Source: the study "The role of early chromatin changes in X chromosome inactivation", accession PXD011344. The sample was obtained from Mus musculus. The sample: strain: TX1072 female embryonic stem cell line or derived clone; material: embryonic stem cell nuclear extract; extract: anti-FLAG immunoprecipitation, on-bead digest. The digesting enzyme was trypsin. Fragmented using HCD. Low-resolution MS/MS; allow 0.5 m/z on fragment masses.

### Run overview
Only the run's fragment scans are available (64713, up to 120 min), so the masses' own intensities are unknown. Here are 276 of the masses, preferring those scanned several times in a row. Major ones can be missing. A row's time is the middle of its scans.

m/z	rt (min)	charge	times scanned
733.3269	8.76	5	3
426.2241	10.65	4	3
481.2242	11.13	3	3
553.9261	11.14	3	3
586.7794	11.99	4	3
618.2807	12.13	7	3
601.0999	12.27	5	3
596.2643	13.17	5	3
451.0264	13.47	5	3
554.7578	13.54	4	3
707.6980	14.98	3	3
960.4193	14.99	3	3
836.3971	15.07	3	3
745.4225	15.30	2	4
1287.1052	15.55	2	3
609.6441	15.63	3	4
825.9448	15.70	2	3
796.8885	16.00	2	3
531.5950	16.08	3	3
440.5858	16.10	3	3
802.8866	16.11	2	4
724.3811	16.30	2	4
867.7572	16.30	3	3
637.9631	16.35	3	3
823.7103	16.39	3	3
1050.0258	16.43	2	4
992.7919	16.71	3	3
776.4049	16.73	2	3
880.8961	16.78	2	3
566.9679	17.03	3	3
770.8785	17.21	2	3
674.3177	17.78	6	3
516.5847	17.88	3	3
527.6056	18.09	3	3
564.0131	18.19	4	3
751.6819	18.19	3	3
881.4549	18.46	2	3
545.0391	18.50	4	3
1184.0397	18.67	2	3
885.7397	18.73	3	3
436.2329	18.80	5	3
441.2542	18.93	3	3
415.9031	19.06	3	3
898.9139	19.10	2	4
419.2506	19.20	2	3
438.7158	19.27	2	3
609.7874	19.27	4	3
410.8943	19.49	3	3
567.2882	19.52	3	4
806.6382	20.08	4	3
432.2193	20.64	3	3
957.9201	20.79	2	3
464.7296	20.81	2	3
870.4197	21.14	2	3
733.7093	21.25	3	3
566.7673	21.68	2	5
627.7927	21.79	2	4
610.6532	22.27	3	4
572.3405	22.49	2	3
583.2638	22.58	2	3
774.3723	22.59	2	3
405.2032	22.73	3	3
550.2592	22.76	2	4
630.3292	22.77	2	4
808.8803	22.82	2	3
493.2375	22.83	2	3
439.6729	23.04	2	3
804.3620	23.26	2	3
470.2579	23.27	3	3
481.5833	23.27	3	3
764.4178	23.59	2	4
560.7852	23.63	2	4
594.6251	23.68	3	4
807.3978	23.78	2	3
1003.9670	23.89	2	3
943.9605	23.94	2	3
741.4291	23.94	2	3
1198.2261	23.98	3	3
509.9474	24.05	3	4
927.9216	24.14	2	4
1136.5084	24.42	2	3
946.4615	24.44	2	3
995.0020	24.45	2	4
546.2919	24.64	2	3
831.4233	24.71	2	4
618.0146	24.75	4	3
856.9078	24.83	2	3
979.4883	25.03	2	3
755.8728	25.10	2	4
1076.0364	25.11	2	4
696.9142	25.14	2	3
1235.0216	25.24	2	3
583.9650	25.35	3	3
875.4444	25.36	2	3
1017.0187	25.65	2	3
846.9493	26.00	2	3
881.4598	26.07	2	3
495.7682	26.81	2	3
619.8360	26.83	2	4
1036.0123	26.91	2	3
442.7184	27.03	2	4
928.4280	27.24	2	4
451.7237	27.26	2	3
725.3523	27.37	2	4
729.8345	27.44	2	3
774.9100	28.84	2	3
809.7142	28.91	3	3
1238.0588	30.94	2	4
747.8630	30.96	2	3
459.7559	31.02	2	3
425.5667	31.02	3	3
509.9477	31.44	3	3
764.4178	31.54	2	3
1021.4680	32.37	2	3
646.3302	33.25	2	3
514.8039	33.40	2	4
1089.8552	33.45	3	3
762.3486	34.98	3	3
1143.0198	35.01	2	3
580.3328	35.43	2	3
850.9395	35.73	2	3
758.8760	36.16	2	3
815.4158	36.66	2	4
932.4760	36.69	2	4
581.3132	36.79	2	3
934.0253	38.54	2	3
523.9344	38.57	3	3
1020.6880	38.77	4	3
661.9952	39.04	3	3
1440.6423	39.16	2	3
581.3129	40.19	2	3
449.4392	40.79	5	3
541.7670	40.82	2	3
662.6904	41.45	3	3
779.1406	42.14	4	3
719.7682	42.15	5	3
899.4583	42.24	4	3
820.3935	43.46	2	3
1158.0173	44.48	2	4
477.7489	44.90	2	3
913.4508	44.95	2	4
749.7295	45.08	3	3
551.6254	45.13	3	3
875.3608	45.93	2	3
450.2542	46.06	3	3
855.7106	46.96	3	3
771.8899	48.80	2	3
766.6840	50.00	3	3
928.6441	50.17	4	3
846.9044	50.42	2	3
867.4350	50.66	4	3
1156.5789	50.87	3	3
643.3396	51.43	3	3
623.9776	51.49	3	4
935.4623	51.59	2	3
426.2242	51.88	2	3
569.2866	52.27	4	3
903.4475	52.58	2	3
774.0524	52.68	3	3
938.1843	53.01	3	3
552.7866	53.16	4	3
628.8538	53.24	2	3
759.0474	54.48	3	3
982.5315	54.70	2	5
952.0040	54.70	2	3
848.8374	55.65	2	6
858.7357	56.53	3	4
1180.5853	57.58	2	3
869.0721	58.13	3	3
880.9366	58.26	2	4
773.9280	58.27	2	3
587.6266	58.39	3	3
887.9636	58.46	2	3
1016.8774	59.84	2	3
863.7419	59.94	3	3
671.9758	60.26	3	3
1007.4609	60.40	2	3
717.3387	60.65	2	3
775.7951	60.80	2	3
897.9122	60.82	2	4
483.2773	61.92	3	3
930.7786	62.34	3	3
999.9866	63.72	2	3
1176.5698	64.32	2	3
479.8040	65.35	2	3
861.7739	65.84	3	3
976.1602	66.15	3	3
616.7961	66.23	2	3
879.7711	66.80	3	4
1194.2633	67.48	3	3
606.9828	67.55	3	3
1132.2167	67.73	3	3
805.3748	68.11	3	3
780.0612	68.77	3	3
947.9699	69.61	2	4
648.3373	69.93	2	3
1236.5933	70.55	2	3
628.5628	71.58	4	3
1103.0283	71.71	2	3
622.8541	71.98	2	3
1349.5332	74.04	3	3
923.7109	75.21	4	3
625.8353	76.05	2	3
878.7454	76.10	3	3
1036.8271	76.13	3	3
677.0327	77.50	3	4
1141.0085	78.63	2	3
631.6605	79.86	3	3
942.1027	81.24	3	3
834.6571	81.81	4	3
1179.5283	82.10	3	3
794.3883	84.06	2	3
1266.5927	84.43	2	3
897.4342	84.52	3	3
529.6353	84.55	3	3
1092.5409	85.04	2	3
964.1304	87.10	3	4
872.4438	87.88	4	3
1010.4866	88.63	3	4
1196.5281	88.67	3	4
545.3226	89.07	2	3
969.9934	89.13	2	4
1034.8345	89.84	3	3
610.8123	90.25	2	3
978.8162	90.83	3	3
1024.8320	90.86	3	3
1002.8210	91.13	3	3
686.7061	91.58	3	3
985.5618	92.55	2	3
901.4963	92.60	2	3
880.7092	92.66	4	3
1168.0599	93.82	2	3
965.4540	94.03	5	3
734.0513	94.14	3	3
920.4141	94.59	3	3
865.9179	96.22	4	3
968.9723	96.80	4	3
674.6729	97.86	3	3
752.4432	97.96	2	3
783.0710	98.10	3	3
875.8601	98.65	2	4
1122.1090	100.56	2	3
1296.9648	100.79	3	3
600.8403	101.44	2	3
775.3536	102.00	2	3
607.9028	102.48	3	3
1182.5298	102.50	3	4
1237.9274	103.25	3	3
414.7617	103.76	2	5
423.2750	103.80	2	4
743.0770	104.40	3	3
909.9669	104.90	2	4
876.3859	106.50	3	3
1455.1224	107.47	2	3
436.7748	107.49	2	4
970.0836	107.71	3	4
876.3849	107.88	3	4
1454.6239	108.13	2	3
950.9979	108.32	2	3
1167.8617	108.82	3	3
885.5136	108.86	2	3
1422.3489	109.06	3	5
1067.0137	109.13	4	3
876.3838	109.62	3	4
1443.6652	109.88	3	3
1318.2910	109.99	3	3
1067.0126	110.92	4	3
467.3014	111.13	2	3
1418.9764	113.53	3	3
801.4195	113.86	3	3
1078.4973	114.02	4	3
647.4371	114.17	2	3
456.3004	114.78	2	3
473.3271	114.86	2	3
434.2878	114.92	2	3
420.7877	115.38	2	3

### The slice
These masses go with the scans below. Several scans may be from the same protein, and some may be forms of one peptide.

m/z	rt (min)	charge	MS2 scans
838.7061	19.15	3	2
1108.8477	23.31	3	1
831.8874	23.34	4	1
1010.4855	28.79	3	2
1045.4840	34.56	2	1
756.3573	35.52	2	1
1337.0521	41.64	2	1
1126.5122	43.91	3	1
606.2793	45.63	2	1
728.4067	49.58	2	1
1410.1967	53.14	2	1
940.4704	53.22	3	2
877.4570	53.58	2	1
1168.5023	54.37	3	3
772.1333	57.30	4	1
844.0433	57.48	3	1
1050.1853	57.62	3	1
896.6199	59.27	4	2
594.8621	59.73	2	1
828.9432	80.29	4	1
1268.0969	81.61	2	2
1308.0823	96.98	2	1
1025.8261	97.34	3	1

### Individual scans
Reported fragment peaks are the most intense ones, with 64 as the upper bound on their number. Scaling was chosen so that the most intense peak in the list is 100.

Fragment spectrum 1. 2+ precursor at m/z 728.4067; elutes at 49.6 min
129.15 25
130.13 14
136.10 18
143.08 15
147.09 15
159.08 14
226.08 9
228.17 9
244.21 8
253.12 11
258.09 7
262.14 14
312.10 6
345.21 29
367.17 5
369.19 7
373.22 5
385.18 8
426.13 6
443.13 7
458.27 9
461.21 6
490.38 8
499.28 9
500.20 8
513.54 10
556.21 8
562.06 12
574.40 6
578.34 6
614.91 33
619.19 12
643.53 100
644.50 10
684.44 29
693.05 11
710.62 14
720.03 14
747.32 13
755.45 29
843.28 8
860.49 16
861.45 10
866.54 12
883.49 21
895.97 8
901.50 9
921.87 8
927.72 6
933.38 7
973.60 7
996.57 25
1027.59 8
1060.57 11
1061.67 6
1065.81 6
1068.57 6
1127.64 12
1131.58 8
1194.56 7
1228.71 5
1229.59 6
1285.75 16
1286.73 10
Peptide candidates:
1. AVGPASILKEVEDK (99%)
From: Zinc finger Ran-binding domain-containing protein 2 (Zranb2, Q9R020)
Matched peaks:
129.15 → y1-H2O
143.08 → a2
147.09 → y1
228.17 → b3
244.21 → y2-H2O
262.14 → y2
373.22 → y3-H2O
490.38 → y4
578.34 → b7-H2O
614.91 → y11 2+
619.19 → y5
643.53 → y12 2+
693.05 → y13 2+
747.32 → y6
860.49 → y7
861.45 → y7 M+1
973.60 → y8
1060.57 → y9
1061.67 → y9 M+1
1065.81 → b11
1131.58 → y10
1194.56 → b12
1228.71 → y11
1285.75 → y12
1286.73 → y12 M+1

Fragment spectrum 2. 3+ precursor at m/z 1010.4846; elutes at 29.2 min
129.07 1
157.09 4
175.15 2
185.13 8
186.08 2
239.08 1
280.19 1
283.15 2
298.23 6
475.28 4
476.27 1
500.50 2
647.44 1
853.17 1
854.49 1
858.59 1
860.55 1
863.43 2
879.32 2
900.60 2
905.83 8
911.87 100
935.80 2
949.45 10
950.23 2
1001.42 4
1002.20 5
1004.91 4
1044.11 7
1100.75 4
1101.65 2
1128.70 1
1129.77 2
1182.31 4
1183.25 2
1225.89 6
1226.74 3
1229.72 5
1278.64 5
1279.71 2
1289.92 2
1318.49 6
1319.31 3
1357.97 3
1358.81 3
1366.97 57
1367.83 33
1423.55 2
Peptide candidates:
1. SPIPGQSYLGTERPSSVSSVHSEGDYHR (99%)
From: Nuclear receptor corepressor 1 (Ncor1, Q60974)
Matched peaks:
175.15 → y1
185.13 → b2
298.23 → b3
475.28 → y3
476.27 → y3 M+1
863.43 → y7
900.60 → y16 2+
911.87 → y25 3+
949.45 → y26 3+
1044.11 → y19 2+
1100.75 → y20 2+
1182.31 → y21 2+
1225.89 → y22 2+
1318.49 → y24 2+
1366.97 → y25 2+
1423.55 → y26 2+

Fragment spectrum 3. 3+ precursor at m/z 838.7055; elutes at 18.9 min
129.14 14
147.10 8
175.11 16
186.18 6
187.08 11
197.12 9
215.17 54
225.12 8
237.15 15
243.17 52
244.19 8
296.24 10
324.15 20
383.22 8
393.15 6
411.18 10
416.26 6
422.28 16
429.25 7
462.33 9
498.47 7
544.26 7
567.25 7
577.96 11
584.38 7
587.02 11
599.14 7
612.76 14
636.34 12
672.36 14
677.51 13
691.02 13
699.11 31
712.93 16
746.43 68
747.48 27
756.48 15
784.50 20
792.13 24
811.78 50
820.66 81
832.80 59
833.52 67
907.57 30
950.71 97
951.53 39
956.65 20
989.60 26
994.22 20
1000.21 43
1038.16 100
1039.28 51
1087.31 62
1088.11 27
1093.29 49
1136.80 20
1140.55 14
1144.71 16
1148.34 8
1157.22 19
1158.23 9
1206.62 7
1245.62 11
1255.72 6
Peptide candidates: none found

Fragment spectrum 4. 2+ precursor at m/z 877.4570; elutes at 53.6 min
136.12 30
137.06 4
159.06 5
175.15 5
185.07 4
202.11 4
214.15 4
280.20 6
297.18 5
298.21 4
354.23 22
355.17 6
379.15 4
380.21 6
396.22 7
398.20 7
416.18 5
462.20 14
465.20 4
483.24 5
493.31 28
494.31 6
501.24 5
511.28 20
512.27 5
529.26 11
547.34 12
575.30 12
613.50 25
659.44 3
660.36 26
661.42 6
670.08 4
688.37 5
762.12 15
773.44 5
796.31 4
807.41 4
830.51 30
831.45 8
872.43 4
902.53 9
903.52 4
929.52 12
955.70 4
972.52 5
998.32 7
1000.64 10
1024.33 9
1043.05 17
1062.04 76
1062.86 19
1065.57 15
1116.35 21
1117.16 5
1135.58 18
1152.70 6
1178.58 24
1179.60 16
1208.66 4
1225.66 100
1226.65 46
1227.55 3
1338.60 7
Peptide candidates:
1. SGSPSLPQAVGLPSEATR (99%)
From: RAD51-associated protein 1 (Rad51ap1, Q8C551)
Matched peaks:
175.15 → y1
214.15 → b3-H2O
398.20 → b5-H2O
416.18 → b5
465.20 → y9 2+
501.24 → a6
511.28 → b6-H2O
529.26 → b6
613.50 → y12 2+
660.36 → y6
661.42 → y6 M+1
670.08 → y13 2+
762.12 → y15 2+
773.44 → y7
807.41 → b9-H2O
830.51 → y8
831.45 → y8 M+1
929.52 → y9
1000.64 → y10
1208.66 → y12-NH3
1225.66 → y12
1226.65 → y12 M+1

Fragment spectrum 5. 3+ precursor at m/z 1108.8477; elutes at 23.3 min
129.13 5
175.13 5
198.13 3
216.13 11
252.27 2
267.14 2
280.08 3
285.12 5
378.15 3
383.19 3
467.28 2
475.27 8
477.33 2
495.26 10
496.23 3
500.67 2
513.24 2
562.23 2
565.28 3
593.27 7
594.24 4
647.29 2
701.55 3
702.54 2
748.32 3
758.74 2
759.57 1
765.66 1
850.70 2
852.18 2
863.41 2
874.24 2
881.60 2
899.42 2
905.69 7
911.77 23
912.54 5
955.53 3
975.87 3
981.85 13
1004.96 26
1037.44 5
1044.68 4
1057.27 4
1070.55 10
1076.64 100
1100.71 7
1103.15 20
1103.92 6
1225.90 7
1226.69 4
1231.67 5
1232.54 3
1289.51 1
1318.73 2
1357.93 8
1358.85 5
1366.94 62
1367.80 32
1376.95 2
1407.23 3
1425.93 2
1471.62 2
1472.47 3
Relative to scan 2, this peptide measures about 295.09 Da heavier. The peaks in common include scan 2's y1, y3, y7, y20 2+, y25 2+ and y25 3+. Moved by the same mass: that scan's b3 to 593.27 (b5 here).
Peptide candidates:
1. SKS[Phospho]PIPGQSYLGTERPSSVSSVHSEGDYHR (85%)
2. other (15%)
From: Nuclear receptor corepressor 1 (Ncor1, Q60974)
Matched peaks:
175.13 → y1
198.13 → b2-H2O
216.13 → b2
285.12 → b3-H3PO4
383.19 → b3
475.27 → y3
495.26 → b5-H3PO4
496.23 → b5-H3PO4 M+1
565.28 → a5
593.27 → b5
647.29 → y5
863.41 → y7
911.77 → y25 3+
981.85 → y27 3+
1004.96 → y28-H3PO4 3+ or b28 3+
1037.44 → y28 3+
1076.64 → parent-H3PO4 3+
1100.71 → y20 2+
1103.15 → parent-H2O 3+
1231.67 → b23 2+
1357.93 → y25-H2O 2+
1366.94 → y25 2+

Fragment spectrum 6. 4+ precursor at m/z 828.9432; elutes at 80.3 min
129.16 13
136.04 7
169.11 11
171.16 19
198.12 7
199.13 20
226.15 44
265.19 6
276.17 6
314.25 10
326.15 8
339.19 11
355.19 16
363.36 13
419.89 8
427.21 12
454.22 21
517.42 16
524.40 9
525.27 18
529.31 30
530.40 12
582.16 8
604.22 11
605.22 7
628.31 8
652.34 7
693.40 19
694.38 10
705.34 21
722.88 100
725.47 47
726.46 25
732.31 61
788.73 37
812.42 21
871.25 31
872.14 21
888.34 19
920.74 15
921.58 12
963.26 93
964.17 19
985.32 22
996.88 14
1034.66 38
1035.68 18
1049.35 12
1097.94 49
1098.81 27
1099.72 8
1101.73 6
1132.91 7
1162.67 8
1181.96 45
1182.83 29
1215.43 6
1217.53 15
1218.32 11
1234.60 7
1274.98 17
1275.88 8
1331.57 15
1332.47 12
Peptide candidates:
1. [Acetyl]-ADPTPQLDAPAPQEVSSEFKKPVLPVPSAVR (99%)
From: Solute carrier family 4 (anion exchanger), member 1, adaptor protein (Slc4a1ap, E9PX68)
Matched peaks:
265.19 → y5 2+
326.15 → b3
363.36 → y7 2+
419.89 → y8 2+
427.21 → b4
524.40 → b5
529.31 → y5
530.40 → y5 M+1
582.16 → y11 2+
628.31 → y6
652.34 → b6
725.47 → y7
726.46 → y7 M+1
732.31 → y20 3+
871.25 → y16 2+
920.74 → y17 2+
963.26 → y27 3+
985.32 → y18 2+
996.88 → y28 3+
1034.66 → y10
1035.68 → y10 M+1
1049.35 → y19 2+
1097.94 → y20 2+
1101.73 → b11-H2O
1162.67 → y11
1181.96 → y22 2+
1217.53 → y23 2+
1274.98 → y24 2+
1331.57 → y25 2+

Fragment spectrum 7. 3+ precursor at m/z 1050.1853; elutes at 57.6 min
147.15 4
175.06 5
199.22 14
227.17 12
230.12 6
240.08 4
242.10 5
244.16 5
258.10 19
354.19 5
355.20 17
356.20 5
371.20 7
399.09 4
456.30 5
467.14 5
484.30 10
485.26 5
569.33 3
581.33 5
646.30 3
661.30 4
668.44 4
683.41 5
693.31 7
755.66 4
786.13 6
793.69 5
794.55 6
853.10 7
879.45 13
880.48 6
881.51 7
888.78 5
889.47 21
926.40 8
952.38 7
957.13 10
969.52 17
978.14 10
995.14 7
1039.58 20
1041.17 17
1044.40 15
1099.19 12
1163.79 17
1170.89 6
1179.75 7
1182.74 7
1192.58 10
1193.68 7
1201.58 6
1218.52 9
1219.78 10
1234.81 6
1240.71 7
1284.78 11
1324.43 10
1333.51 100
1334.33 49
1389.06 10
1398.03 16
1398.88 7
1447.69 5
Peptide candidates:
1. LLQEPELELEAAVEHPSAPSEPSCSKETK (90%)
From: Solute carrier family 4 (anion exchanger), member 1, adaptor protein (Slc4a1ap, E9PX68)
Matched peaks:
147.15 → y1
199.22 → a2
227.17 → b2
230.12 → y2-H2O
355.20 → b3
356.20 → b3 M+1
456.30 → a4
484.30 → b4
581.33 → b5
693.31 → b6-NH3
879.45 → y8
880.48 → y8 M+1
889.47 → y25 3+
952.38 → b8
978.14 → y19 2+
1044.40 → parent-H2O 3+
1099.19 → y21 2+
1163.79 → y22 2+
1192.58 → y11
1193.68 → y11 M+1
1218.52 → b23-H2O 2+
1284.78 → y24 2+
1333.51 → y25 2+
1398.03 → y26 2+
1447.69 → y14

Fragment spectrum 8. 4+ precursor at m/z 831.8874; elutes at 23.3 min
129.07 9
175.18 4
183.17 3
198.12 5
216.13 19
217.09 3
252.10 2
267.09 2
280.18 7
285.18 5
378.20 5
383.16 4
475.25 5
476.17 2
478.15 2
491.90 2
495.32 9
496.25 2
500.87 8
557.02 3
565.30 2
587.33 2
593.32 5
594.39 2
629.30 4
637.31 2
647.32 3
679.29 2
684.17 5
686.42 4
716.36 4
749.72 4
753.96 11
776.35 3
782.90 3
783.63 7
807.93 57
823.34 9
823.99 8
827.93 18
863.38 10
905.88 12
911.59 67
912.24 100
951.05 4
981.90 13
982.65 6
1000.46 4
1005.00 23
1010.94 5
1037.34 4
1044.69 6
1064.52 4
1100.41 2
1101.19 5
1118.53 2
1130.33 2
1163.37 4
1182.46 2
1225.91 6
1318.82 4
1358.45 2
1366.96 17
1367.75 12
Same neutral mass as scan 5, at another charge and at about the same time. The peaks in common include that scan's b5, y1, y3, y5, y7, y25 2+, y25 3+ and y27 3+.
Peptide candidates:
1. SKS[Phospho]PIPGQSYLGTERPSSVSSVHSEGDYHR (95%)
From: Nuclear receptor corepressor 1 (Ncor1, Q60974)
Matched peaks:
175.18 → y1
198.12 → b2-H2O
216.13 → b2
285.18 → b3-H3PO4
383.16 → b3
475.25 → y3
476.17 → y3 M+1
495.32 → b5-H3PO4
496.25 → b5-H3PO4 M+1
500.87 → y8 2+
565.30 → a5
593.32 → b5
594.39 → b5 M+1
629.30 → y5-H2O
647.32 → y5
776.35 → y6
863.38 → y7
911.59 → y25 3+
912.24 → b26 3+
981.90 → y27 3+
1000.46 → y8
1064.52 → b21-H3PO4 2+
1366.96 → y25 2+

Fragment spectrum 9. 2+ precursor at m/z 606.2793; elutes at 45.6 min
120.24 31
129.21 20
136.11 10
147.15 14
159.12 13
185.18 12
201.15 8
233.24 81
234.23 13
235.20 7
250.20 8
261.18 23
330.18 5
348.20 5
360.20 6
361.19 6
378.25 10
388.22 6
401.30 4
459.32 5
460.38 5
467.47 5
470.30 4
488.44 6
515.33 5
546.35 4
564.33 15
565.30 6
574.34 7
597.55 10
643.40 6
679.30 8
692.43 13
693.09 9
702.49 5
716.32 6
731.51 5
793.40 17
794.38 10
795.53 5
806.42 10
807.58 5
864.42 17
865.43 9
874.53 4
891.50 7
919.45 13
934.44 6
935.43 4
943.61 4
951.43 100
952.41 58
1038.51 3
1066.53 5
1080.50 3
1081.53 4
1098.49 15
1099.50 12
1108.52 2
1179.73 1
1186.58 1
Peptide candidates:
1. LFSANDWQCK (99%)
From: Zinc finger Ran-binding domain-containing protein 2 (Zranb2, Q9R020)
Matched peaks:
120.24 → imm F
129.21 → y1-H2O
147.15 → y1
159.12 → imm W
233.24 → a2
250.20 → y2
261.18 → b2
330.18 → b3-H2O
348.20 → b3
360.20 → y3-H2O
361.19 → y3-NH3
378.25 → y3
388.22 → y6-H2O 2+
401.30 → b4-H2O
515.33 → b5-H2O
546.35 → y4-H2O
564.33 → y4
565.30 → y4 M+1
597.55 → parent-H2O 2+
679.30 → y5
793.40 → y6
794.38 → y6 M+1
806.42 → a7
864.42 → y7
865.43 → y7 M+1
951.43 → y8
952.41 → y8 M+1
1080.50 → y9-H2O
1081.53 → y9-NH3
1098.49 → y9
1099.50 → y9 M+1

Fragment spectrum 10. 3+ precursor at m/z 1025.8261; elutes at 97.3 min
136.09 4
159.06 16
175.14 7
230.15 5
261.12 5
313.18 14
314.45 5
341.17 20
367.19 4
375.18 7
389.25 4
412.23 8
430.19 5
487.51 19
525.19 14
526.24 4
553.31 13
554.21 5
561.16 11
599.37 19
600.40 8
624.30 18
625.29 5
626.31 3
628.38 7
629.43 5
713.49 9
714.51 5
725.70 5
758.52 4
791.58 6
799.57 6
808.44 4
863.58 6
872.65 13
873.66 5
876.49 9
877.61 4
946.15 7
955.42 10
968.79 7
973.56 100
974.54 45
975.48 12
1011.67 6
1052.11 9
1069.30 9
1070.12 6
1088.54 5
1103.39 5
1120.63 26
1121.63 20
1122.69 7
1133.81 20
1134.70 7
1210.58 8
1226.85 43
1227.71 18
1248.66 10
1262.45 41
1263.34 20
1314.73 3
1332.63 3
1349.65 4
Peptide candidates:
1. [Gln->pyro-Glu]-QTPGWAWEDRPSSTGSTQFPYNPLTIR (99%)
From: Nuclear receptor corepressor 1 (Ncor1, Q60974)
Matched peaks:
136.09 → imm Y
159.06 → imm W
175.14 → y1
367.19 → b4
389.25 → y3
487.51 → y8 2+
525.19 → a5
553.31 → b5
554.21 → b5 M+1
561.16 → y9 2+
599.37 → y5
600.40 → y5 M+1
624.30 → b6
625.29 → b6 M+1
713.49 → y6
714.51 → y6 M+1
876.49 → y7
877.61 → y7 M+1
973.56 → y8
974.54 → y8 M+1
1011.67 → y18 2+
1052.11 → b19 2+
1069.30 → y19 2+
1120.63 → y9
1121.63 → y9 M+1
1133.81 → y20 2+
1210.58 → b10
1226.85 → y21 2+
1248.66 → y10
1262.45 → y22 2+
1332.63 → y11-NH3
1349.65 → y11

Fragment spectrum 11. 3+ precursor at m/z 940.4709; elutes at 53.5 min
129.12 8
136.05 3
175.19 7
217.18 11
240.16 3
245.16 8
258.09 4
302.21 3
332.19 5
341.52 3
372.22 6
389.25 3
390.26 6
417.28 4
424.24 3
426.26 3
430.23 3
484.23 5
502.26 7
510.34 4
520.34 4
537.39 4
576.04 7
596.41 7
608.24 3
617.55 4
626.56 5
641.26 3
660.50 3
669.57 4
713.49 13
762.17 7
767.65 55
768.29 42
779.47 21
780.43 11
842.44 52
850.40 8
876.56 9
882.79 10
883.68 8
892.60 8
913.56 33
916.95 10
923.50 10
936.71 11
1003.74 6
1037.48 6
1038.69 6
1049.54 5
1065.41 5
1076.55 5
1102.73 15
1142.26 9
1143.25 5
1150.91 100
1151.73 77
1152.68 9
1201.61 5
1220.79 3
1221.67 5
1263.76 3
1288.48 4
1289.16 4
Peptide candidates:
1. MLSSTPPTQIACAPSAITQAAPHQQNR (99%)
From: Nuclear receptor corepressor 1 (Ncor1, Q60974)
Matched peaks:
175.19 → y1
217.18 → a2
245.16 → b2
332.19 → b3
390.26 → y6 2+
417.28 → y3
502.26 → b5-H2O
520.34 → b5
576.04 → y10 2+
767.65 → y22 3+
779.47 → y6
780.43 → y6 M+1
850.40 → y7
882.79 → y17 2+
1049.54 → y9
1150.91 → y22 2+
1263.76 → y11
1288.48 → y25 2+

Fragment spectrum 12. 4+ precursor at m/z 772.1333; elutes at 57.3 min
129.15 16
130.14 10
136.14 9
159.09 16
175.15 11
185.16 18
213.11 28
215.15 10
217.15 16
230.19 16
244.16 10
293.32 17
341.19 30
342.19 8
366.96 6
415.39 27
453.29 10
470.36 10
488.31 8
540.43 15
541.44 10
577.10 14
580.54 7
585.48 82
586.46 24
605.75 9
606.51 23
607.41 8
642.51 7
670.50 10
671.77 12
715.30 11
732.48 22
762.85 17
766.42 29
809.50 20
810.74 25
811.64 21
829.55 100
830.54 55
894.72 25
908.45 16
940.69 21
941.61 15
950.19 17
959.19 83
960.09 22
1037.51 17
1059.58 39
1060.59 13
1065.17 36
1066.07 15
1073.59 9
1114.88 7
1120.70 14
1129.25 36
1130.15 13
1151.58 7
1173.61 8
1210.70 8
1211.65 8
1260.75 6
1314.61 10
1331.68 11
Peptide candidates:
1. KPQVSPGDVENYKDTEEPDQPFPSLLR (99%)
From: Two cell stage variable group member 2C (Tcstv2c, O70517)
Matched peaks:
136.14 → imm Y
175.15 → y1
293.32 → y5 2+
366.96 → y6 2+
415.39 → y7 2+
453.29 → b4
470.36 → y4-H2O
488.31 → y4
540.43 → b5
585.48 → y5
586.46 → y5 M+1
732.48 → y6
809.50 → b8
829.55 → y7
830.54 → y7 M+1
894.72 → b16 2+
908.45 → b9
950.19 → b17-H2O 2+
959.19 → b17 2+
1037.51 → b10
1065.17 → b19 2+
1129.25 → b20 2+
1151.58 → b11
1314.61 → b12

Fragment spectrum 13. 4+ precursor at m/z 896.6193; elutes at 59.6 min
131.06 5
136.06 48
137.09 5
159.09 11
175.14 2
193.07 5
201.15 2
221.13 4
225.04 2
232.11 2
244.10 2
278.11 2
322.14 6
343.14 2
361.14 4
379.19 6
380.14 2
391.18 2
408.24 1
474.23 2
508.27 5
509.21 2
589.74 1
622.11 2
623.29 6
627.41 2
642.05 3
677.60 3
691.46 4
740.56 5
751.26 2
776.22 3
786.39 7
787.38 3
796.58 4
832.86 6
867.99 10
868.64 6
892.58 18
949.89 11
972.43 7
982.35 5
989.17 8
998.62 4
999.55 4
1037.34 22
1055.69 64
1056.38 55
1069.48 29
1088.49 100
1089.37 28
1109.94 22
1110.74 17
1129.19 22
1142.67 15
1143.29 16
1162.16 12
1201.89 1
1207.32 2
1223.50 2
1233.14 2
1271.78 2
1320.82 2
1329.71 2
Peptide candidates:
1. TGYGGGFNERENVEYIEREES[Phospho]DGEYDEFGR (65%)
2. TGYGGGFNERENVEY[Phospho]IEREESDGEYDEFGR (30%)
Localization is not certain.
From: Zinc finger Ran-binding domain-containing protein 2 (Zranb2, Q9R020)
Matched peaks for the first candidate:
131.06 → a2
136.06 → imm Y
159.09 → b2
175.14 → y1
232.11 → y2
322.14 → b3
508.27 → y4
623.29 → y5
786.39 → y6
787.38 → y6 M+1
892.58 → parent-H2O 4+
949.89 → b17-NH3 2+ or b17-H2O 2+
972.43 → y8
1037.34 → y16 2+
1055.69 → y27-H3PO4 3+
1088.49 → y27 3+
1109.94 → y28-H3PO4 3+
1129.19 → y29-H3PO4 3+
1142.67 → y18-H2O 2+ or y28 3+

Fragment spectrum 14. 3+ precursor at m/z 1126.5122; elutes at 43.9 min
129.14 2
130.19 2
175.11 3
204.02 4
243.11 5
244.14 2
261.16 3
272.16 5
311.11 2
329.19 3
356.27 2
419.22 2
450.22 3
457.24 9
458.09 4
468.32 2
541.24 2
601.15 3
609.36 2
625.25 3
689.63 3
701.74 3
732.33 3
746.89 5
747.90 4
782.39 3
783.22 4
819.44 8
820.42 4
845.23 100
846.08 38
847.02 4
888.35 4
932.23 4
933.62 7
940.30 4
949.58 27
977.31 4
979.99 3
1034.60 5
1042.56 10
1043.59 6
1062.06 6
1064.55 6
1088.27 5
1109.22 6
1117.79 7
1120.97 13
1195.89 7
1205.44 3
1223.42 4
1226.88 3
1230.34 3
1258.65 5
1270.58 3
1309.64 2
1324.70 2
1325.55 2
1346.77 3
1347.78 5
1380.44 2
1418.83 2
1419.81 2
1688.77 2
Peptide candidates:
1. NRKPINYSQFEDSGNDSDDDFISSSTPVNK via the M+1 peak (80%)
2. other (20%)
From: RAD51-associated protein 1 (Rad51ap1, Q8C551), if the peptide is right
Matched peaks:
129.14 → y1-H2O
261.16 → y2
457.24 → y4
541.24 → y5-NH3
609.36 → b5
732.33 → y7
746.89 → b12 2+
819.44 → y8
820.42 → y8 M+1
933.62 → b16 2+
1034.60 → b18 2+
1270.58 → b22-H2O 2+
1309.64 → y12

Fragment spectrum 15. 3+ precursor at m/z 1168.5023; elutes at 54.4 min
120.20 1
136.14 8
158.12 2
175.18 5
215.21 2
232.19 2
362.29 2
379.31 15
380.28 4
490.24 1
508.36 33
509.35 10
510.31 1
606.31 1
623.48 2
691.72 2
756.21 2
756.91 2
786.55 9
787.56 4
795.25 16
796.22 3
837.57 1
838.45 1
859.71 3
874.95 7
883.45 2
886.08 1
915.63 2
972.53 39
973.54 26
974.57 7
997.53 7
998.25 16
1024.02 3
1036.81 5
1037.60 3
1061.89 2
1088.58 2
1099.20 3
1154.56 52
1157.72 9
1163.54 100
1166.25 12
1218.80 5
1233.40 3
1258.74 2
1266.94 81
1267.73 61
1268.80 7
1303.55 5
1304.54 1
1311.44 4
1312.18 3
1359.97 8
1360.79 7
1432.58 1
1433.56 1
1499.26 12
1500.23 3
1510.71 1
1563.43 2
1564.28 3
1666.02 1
Peptide candidates:
1. TGYGGGFNERENVEYIEREESDGEYDEFGR (99%)
From: Zinc finger Ran-binding domain-containing protein 2 (Zranb2, Q9R020)
Matched peaks:
120.20 → imm F
136.14 → imm Y
175.18 → y1
215.21 → y2-NH3
232.19 → y2
362.29 → y3-NH3
379.31 → y3 or b4
508.36 → y4
509.35 → y4 M+1
623.48 → y5
756.21 → b14 2+
786.55 → y6
787.56 → y6 M+1
795.25 → y13 2+
859.71 → y14 2+
883.45 → b9
915.63 → y7
972.53 → y8
973.54 → y8 M+1
997.53 → y16 2+
1233.40 → y20 2+
1266.94 → b22 2+
1303.55 → y11
1304.54 → y11 M+1
1311.44 → y21 2+
1359.97 → b24 2+
1510.71 → b14

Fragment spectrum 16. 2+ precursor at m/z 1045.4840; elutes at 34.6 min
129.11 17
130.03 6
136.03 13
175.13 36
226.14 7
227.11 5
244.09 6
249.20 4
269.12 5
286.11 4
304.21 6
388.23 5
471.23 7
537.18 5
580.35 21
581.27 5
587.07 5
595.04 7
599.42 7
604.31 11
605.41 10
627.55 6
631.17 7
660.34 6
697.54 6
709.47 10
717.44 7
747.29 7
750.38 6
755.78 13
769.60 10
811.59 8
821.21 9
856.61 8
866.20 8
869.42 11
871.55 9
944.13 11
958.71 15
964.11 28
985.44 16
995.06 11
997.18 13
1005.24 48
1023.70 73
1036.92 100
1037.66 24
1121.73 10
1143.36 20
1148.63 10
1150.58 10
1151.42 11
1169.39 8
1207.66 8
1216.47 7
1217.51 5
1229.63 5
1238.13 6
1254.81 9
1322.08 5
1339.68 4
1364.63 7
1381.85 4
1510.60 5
Against scan 15, this peptide measures about 1413.53 Da lighter. The peaks in common include scan 15's b14, b14 2+ and y1. Moved by the same mass, divided by the ion's charge: scan 15's y21 2+ to 604.31 (y9 2+ here).
Peptide candidates:
1. TGYGGGFNERENVEYIER (90%)
From: Zinc finger Ran-binding domain-containing protein 2 (Zranb2, Q9R020)
Matched peaks:
136.03 → imm Y
175.13 → y1
286.11 → y2-H2O
580.35 → y4
581.27 → y4 M+1
604.31 → y9 2+
709.47 → y5
755.78 → b14 2+
856.61 → y14 2+
958.71 → b17 2+
995.06 → y17 2+
1036.92 → parent-H2O 2+
1150.58 → b11-H2O
1151.42 → b11-NH3
1207.66 → y9
1364.63 → b13-NH3
1381.85 → b13
1510.60 → b14

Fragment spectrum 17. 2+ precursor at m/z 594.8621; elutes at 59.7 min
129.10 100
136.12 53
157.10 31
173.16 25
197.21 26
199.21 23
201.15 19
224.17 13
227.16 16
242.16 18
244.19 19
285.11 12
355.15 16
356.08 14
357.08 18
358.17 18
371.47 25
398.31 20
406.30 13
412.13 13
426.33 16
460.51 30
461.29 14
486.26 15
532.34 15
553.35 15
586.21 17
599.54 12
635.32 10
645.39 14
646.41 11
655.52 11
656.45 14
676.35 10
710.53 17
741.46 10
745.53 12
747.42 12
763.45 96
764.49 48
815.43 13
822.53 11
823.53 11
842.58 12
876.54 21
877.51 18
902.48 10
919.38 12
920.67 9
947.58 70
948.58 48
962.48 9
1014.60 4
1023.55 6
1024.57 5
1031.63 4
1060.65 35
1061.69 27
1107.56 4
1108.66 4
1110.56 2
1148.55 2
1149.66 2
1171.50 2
Peptide candidates:
1. KLALPLFGAMK (99%)
From: Solute carrier family 4 (anion exchanger), member 1, adaptor protein (Slc4a1ap, E9PX68)
Matched peaks:
129.10 → y1-H2O
224.17 → b2-H2O
242.16 → b2
398.31 → a4
406.30 → y4
426.33 → b4
553.35 → y5
763.45 → y7
764.49 → y7 M+1
822.53 → b8-H2O
823.53 → b8-NH3
876.54 → y8
947.58 → y9
948.58 → y9 M+1
1014.60 → a10
1060.65 → y10
1061.69 → y10 M+1

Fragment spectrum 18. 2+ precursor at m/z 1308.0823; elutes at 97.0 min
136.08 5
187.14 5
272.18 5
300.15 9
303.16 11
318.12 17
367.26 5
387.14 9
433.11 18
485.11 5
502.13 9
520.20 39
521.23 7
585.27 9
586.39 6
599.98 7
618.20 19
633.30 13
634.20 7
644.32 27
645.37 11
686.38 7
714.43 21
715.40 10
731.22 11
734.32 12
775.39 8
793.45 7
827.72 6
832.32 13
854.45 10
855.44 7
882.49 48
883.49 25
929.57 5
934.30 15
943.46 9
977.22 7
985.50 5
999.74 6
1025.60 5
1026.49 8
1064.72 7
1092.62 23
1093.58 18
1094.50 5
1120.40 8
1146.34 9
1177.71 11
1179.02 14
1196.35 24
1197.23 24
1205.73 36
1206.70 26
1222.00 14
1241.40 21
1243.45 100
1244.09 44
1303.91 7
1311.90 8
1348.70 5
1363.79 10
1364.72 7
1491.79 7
Peptide candidates:
1. IWEREPAPLLSAQYETLSDS[Phospho]DD (80%)
2. IWEREPAPLLSAQYETLS[Phospho]DSDD (20%)
Localization is not certain.
From: Nuclear receptor corepressor 1 (Ncor1, Q60974)
Matched peaks for the first candidate:
136.08 → imm Y
272.18 → a2
300.15 → b2
318.12 → y3-H3PO4
433.11 → y4-H3PO4
520.20 → y5-H3PO4
521.23 → y5-H3PO4 M+1
585.27 → b4
618.20 → y5
633.30 → y6-H3PO4
634.20 → y6-H3PO4 M+1
686.38 → a5
714.43 → b5
715.40 → b5 M+1
731.22 → y6
734.32 → y7-H3PO4
793.45 → b6-H2O
832.32 → y7
854.45 → a7
882.49 → b7
883.49 → b7 M+1
999.74 → b17 2+
1026.49 → y9-H3PO4
1064.72 → a9
1092.62 → b9
1093.58 → b9 M+1
1177.71 → a10
1205.73 → b10
1206.70 → b10 M+1
1363.79 → b12
1364.72 → b12 M+1
1491.79 → b13

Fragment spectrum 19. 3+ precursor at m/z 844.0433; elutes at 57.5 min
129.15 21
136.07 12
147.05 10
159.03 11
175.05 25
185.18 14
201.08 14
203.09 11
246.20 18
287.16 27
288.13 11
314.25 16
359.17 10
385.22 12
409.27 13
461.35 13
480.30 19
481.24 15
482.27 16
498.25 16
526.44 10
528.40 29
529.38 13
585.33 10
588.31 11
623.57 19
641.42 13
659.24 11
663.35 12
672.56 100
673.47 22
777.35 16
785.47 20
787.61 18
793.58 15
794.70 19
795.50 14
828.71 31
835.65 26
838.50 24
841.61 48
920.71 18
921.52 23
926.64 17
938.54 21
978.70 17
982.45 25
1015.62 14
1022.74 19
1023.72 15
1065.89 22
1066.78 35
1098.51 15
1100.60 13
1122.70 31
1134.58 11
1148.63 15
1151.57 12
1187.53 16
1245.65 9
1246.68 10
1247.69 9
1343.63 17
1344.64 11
Peptide candidates:
1. TTEAPCSPGSQQPPS[Phospho]PDELPANVK (98%)
From: Isoform 1 of Protein scribble homolog (Scrib, Q80U72-1)
Matched peaks:
129.15 → y1-H2O
147.05 → y1
185.18 → b2-H2O
203.09 → b2
246.20 → y2
314.25 → b3-H2O
385.22 → b4-H2O
482.27 → b5-H2O
526.44 → y10-H3PO4 2+
528.40 → y5
529.38 → y5 M+1
585.33 → b6-H2O or b12-H2O 2+
623.57 → y12-H3PO4 2+ or y6-H2O
641.42 → y6
672.56 → y12 2+
982.45 → y9
1148.63 → y11-H3PO4
1187.53 → b12
1245.65 → y12-H3PO4
1246.68 → y11
1247.69 → y11 M+1
1343.63 → y12
1344.64 → y12 M+1

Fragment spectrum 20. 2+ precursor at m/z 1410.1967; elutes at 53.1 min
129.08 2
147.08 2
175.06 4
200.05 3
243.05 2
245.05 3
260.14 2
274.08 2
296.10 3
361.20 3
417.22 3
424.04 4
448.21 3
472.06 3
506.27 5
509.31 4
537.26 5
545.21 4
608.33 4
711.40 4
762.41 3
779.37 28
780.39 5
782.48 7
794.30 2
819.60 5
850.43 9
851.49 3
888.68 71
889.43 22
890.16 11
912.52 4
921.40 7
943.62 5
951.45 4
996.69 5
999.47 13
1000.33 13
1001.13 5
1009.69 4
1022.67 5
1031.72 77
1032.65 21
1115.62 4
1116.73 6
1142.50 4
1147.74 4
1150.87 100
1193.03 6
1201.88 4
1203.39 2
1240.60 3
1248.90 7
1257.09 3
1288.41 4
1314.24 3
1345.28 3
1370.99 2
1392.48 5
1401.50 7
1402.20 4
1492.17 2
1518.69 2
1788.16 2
Same neutral mass as scan 11, in a different charge state and at about the same time. The peaks in common include scan 11's b2, y1, y3, y6, y7 and y25 2+.
Peptide candidates:
1. MLSSTPPTQIACAPSAITQAAPHQQNR (90%)
From: Nuclear receptor corepressor 1 (Ncor1, Q60974)
Matched peaks:
175.06 → y1
245.05 → b2
417.22 → y3
545.21 → y4
711.40 → y13 2+
762.41 → y6-NH3
779.37 → y6
780.39 → y6 M+1
850.43 → y7
851.49 → y7 M+1
921.40 → y8
943.62 → b9
1031.72 → y9-H2O
1032.65 → y9-H2O M+1
1150.87 → y22 2+ or y10
1288.41 → y25 2+
1518.69 → y14

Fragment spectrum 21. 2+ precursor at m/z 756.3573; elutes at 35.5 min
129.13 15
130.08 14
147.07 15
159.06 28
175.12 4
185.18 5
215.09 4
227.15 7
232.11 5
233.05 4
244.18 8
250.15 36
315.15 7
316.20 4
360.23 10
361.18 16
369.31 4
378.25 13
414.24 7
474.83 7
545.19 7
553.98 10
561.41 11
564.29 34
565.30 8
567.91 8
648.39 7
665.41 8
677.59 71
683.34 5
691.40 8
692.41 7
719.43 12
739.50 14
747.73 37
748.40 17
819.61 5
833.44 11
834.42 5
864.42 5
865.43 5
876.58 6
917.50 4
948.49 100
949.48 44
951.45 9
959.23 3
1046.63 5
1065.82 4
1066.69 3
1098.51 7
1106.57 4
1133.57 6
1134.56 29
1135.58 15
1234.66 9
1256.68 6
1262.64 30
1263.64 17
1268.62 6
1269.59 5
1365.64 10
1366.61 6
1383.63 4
Relative to scan 9, the neutral mass is about 300.16 Da heavier. Recurring here: scan 9's y1, y2, y3, y4, y7, y8 and y9. Moved by the same mass: scan 9's b2 to 561.41 (b5 here), b3 to 648.39 (b6 here).
Peptide candidates:
1. SRGLFSANDWQCK (99%)
From: Zinc finger Ran-binding domain-containing protein 2 (Zranb2, Q9R020)
Matched peaks:
129.13 → y1-H2O
147.07 → y1
159.06 → imm W
227.15 → b2-NH3
232.11 → y2-H2O
244.18 → b2
250.15 → y2
360.23 → y3-H2O
361.18 → y3-NH3
378.25 → y3
414.24 → b4
561.41 → b5
564.29 → y4
565.30 → y4 M+1
648.39 → b6
683.34 → b12 2+
691.40 → a7
719.43 → b7
747.73 → parent-H2O 2+
833.44 → b8
834.42 → b8 M+1
864.42 → y7
948.49 → b9
949.48 → b9 M+1
951.45 → y8
1098.51 → y9
1106.57 → a10
1134.56 → b10
1135.58 → b10 M+1
1234.66 → a11
1262.64 → b11
1263.64 → b11 M+1
1268.62 → y11
1269.59 → y11 M+1
1365.64 → b12
1366.61 → b12 M+1

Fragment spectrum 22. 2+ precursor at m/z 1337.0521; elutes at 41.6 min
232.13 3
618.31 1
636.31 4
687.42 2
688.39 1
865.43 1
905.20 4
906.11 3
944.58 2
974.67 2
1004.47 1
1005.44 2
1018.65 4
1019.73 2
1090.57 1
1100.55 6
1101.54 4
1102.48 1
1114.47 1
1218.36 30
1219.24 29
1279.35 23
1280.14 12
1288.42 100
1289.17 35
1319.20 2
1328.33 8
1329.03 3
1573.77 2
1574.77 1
Peptide candidates:
1. ENVEY[Phospho]IEREESDGEYDEFGRK (30%)
2. ENVEYIEREES[Phospho]DGEYDEFGRK (25%)
3. other (45%)
Localization is not certain.
From: Zinc finger Ran-binding domain-containing protein 2 (Zranb2, Q9R020), if the peptide is right
Matched peaks for the first candidate:
636.31 → y5
687.42 → a5
1100.55 → y9
1328.33 → parent-H2O 2+
1329.03 → parent-NH3 2+
1573.77 → b12
1574.77 → b12 M+1

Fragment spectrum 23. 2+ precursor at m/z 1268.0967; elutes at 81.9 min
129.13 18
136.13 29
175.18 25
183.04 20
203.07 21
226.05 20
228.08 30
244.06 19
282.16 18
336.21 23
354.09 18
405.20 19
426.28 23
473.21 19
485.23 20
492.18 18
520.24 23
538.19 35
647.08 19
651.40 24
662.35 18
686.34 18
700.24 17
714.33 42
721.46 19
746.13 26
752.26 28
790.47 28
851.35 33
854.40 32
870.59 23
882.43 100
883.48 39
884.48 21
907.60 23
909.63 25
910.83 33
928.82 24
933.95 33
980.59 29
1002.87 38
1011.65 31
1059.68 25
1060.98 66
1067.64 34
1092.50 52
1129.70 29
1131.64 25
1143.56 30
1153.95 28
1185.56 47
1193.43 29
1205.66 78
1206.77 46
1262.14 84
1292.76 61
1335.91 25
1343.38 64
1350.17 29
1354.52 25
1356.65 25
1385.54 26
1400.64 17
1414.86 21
Peptide candidates:
1. IWEREPAPLLSAQYETLSDSDD (90%)
From: Nuclear receptor corepressor 1 (Ncor1, Q60974)
Matched peaks:
136.13 → imm Y
282.16 → b2-H2O
336.21 → y3
538.19 → y5
647.08 → b11 2+
686.34 → a5
714.33 → b5
752.26 → y7
854.40 → a7
882.43 → b7
883.48 → b7 M+1
1092.50 → b9
1205.66 → b10
1206.77 → b10 M+1
1292.76 → b11

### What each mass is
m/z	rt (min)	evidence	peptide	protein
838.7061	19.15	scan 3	no label	-
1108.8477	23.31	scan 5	SKS[Phospho]PIPGQSYLGTERPSSVSSVHSEGDYHR	Ncor1
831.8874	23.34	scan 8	SKS[Phospho]PIPGQSYLGTERPSSVSSVHSEGDYHR	Ncor1
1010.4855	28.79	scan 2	SPIPGQSYLGTERPSSVSSVHSEGDYHR	Ncor1
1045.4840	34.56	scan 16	TGYGGGFNERENVEYIER	Zranb2
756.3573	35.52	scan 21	SRGLFSANDWQCK	Zranb2
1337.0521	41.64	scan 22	ENVEY[Phospho]IEREESDGEYDEFGRK (only a guess)	Zranb2, if the peptide is right
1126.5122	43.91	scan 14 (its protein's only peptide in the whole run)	NRKPINYSQFEDSGNDSDDDFISSSTPVNK via the M+1 peak (uncertain)	Rad51ap1, if the peptide is right (rests on one peptide)
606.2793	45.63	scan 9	LFSANDWQCK	Zranb2
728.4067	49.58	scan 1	AVGPASILKEVEDK	Zranb2
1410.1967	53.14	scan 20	MLSSTPPTQIACAPSAITQAAPHQQNR	Ncor1
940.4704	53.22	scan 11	MLSSTPPTQIACAPSAITQAAPHQQNR	Ncor1
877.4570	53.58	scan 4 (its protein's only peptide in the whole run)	SGSPSLPQAVGLPSEATR	Rad51ap1 (rests on one peptide)
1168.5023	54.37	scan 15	TGYGGGFNERENVEYIEREESDGEYDEFGR	Zranb2
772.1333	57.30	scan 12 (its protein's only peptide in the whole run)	KPQVSPGDVENYKDTEEPDQPFPSLLR	Tcstv2c (rests on one peptide)
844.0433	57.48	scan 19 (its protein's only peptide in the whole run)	TTEAPCSPGSQQPPS[Phospho]PDELPANVK	Scrib (rests on one peptide)
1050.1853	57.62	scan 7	LLQEPELELEAAVEHPSAPSEPSCSKETK	Slc4a1ap
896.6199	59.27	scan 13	TGYGGGFNERENVEYIEREES[Phospho]DGEYDEFGR (site uncertain)	Zranb2
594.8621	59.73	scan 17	KLALPLFGAMK	Slc4a1ap
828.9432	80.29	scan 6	[Acetyl]-ADPTPQLDAPAPQEVSSEFKKPVLPVPSAVR	Slc4a1ap
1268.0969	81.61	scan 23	IWEREPAPLLSAQYETLSDSDD	Ncor1
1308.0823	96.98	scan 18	IWEREPAPLLSAQYETLSDS[Phospho]DD (site uncertain)	Ncor1
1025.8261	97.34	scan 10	[Gln->pyro-Glu]-QTPGWAWEDRPSSTGSTQFPYNPLTIR	Ncor1

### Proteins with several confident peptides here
- Scans 1, 9, 13, 15, 16 and 21: 5 peptides of Zinc finger Ran-binding domain-containing protein 2 (Zranb2, Q9R020). These scans cover residues 60-72, 100-129 and 138-151 of its 330 residues. Scan 22 may belong here too.
- Scans 2, 5, 8, 10, 11, 18, 20 and 23: 5 peptides of Nuclear receptor corepressor 1 (Ncor1, Q60974). These scans cover residues 2348-2453 of its 2453 residues.
- Scans 6, 7 and 17: 3 peptides of Solute carrier family 4 (anion exchanger), member 1, adaptor protein (Slc4a1ap, E9PX68). These scans cover residues 2-32, 548-558 and 622-650 of its 744 residues.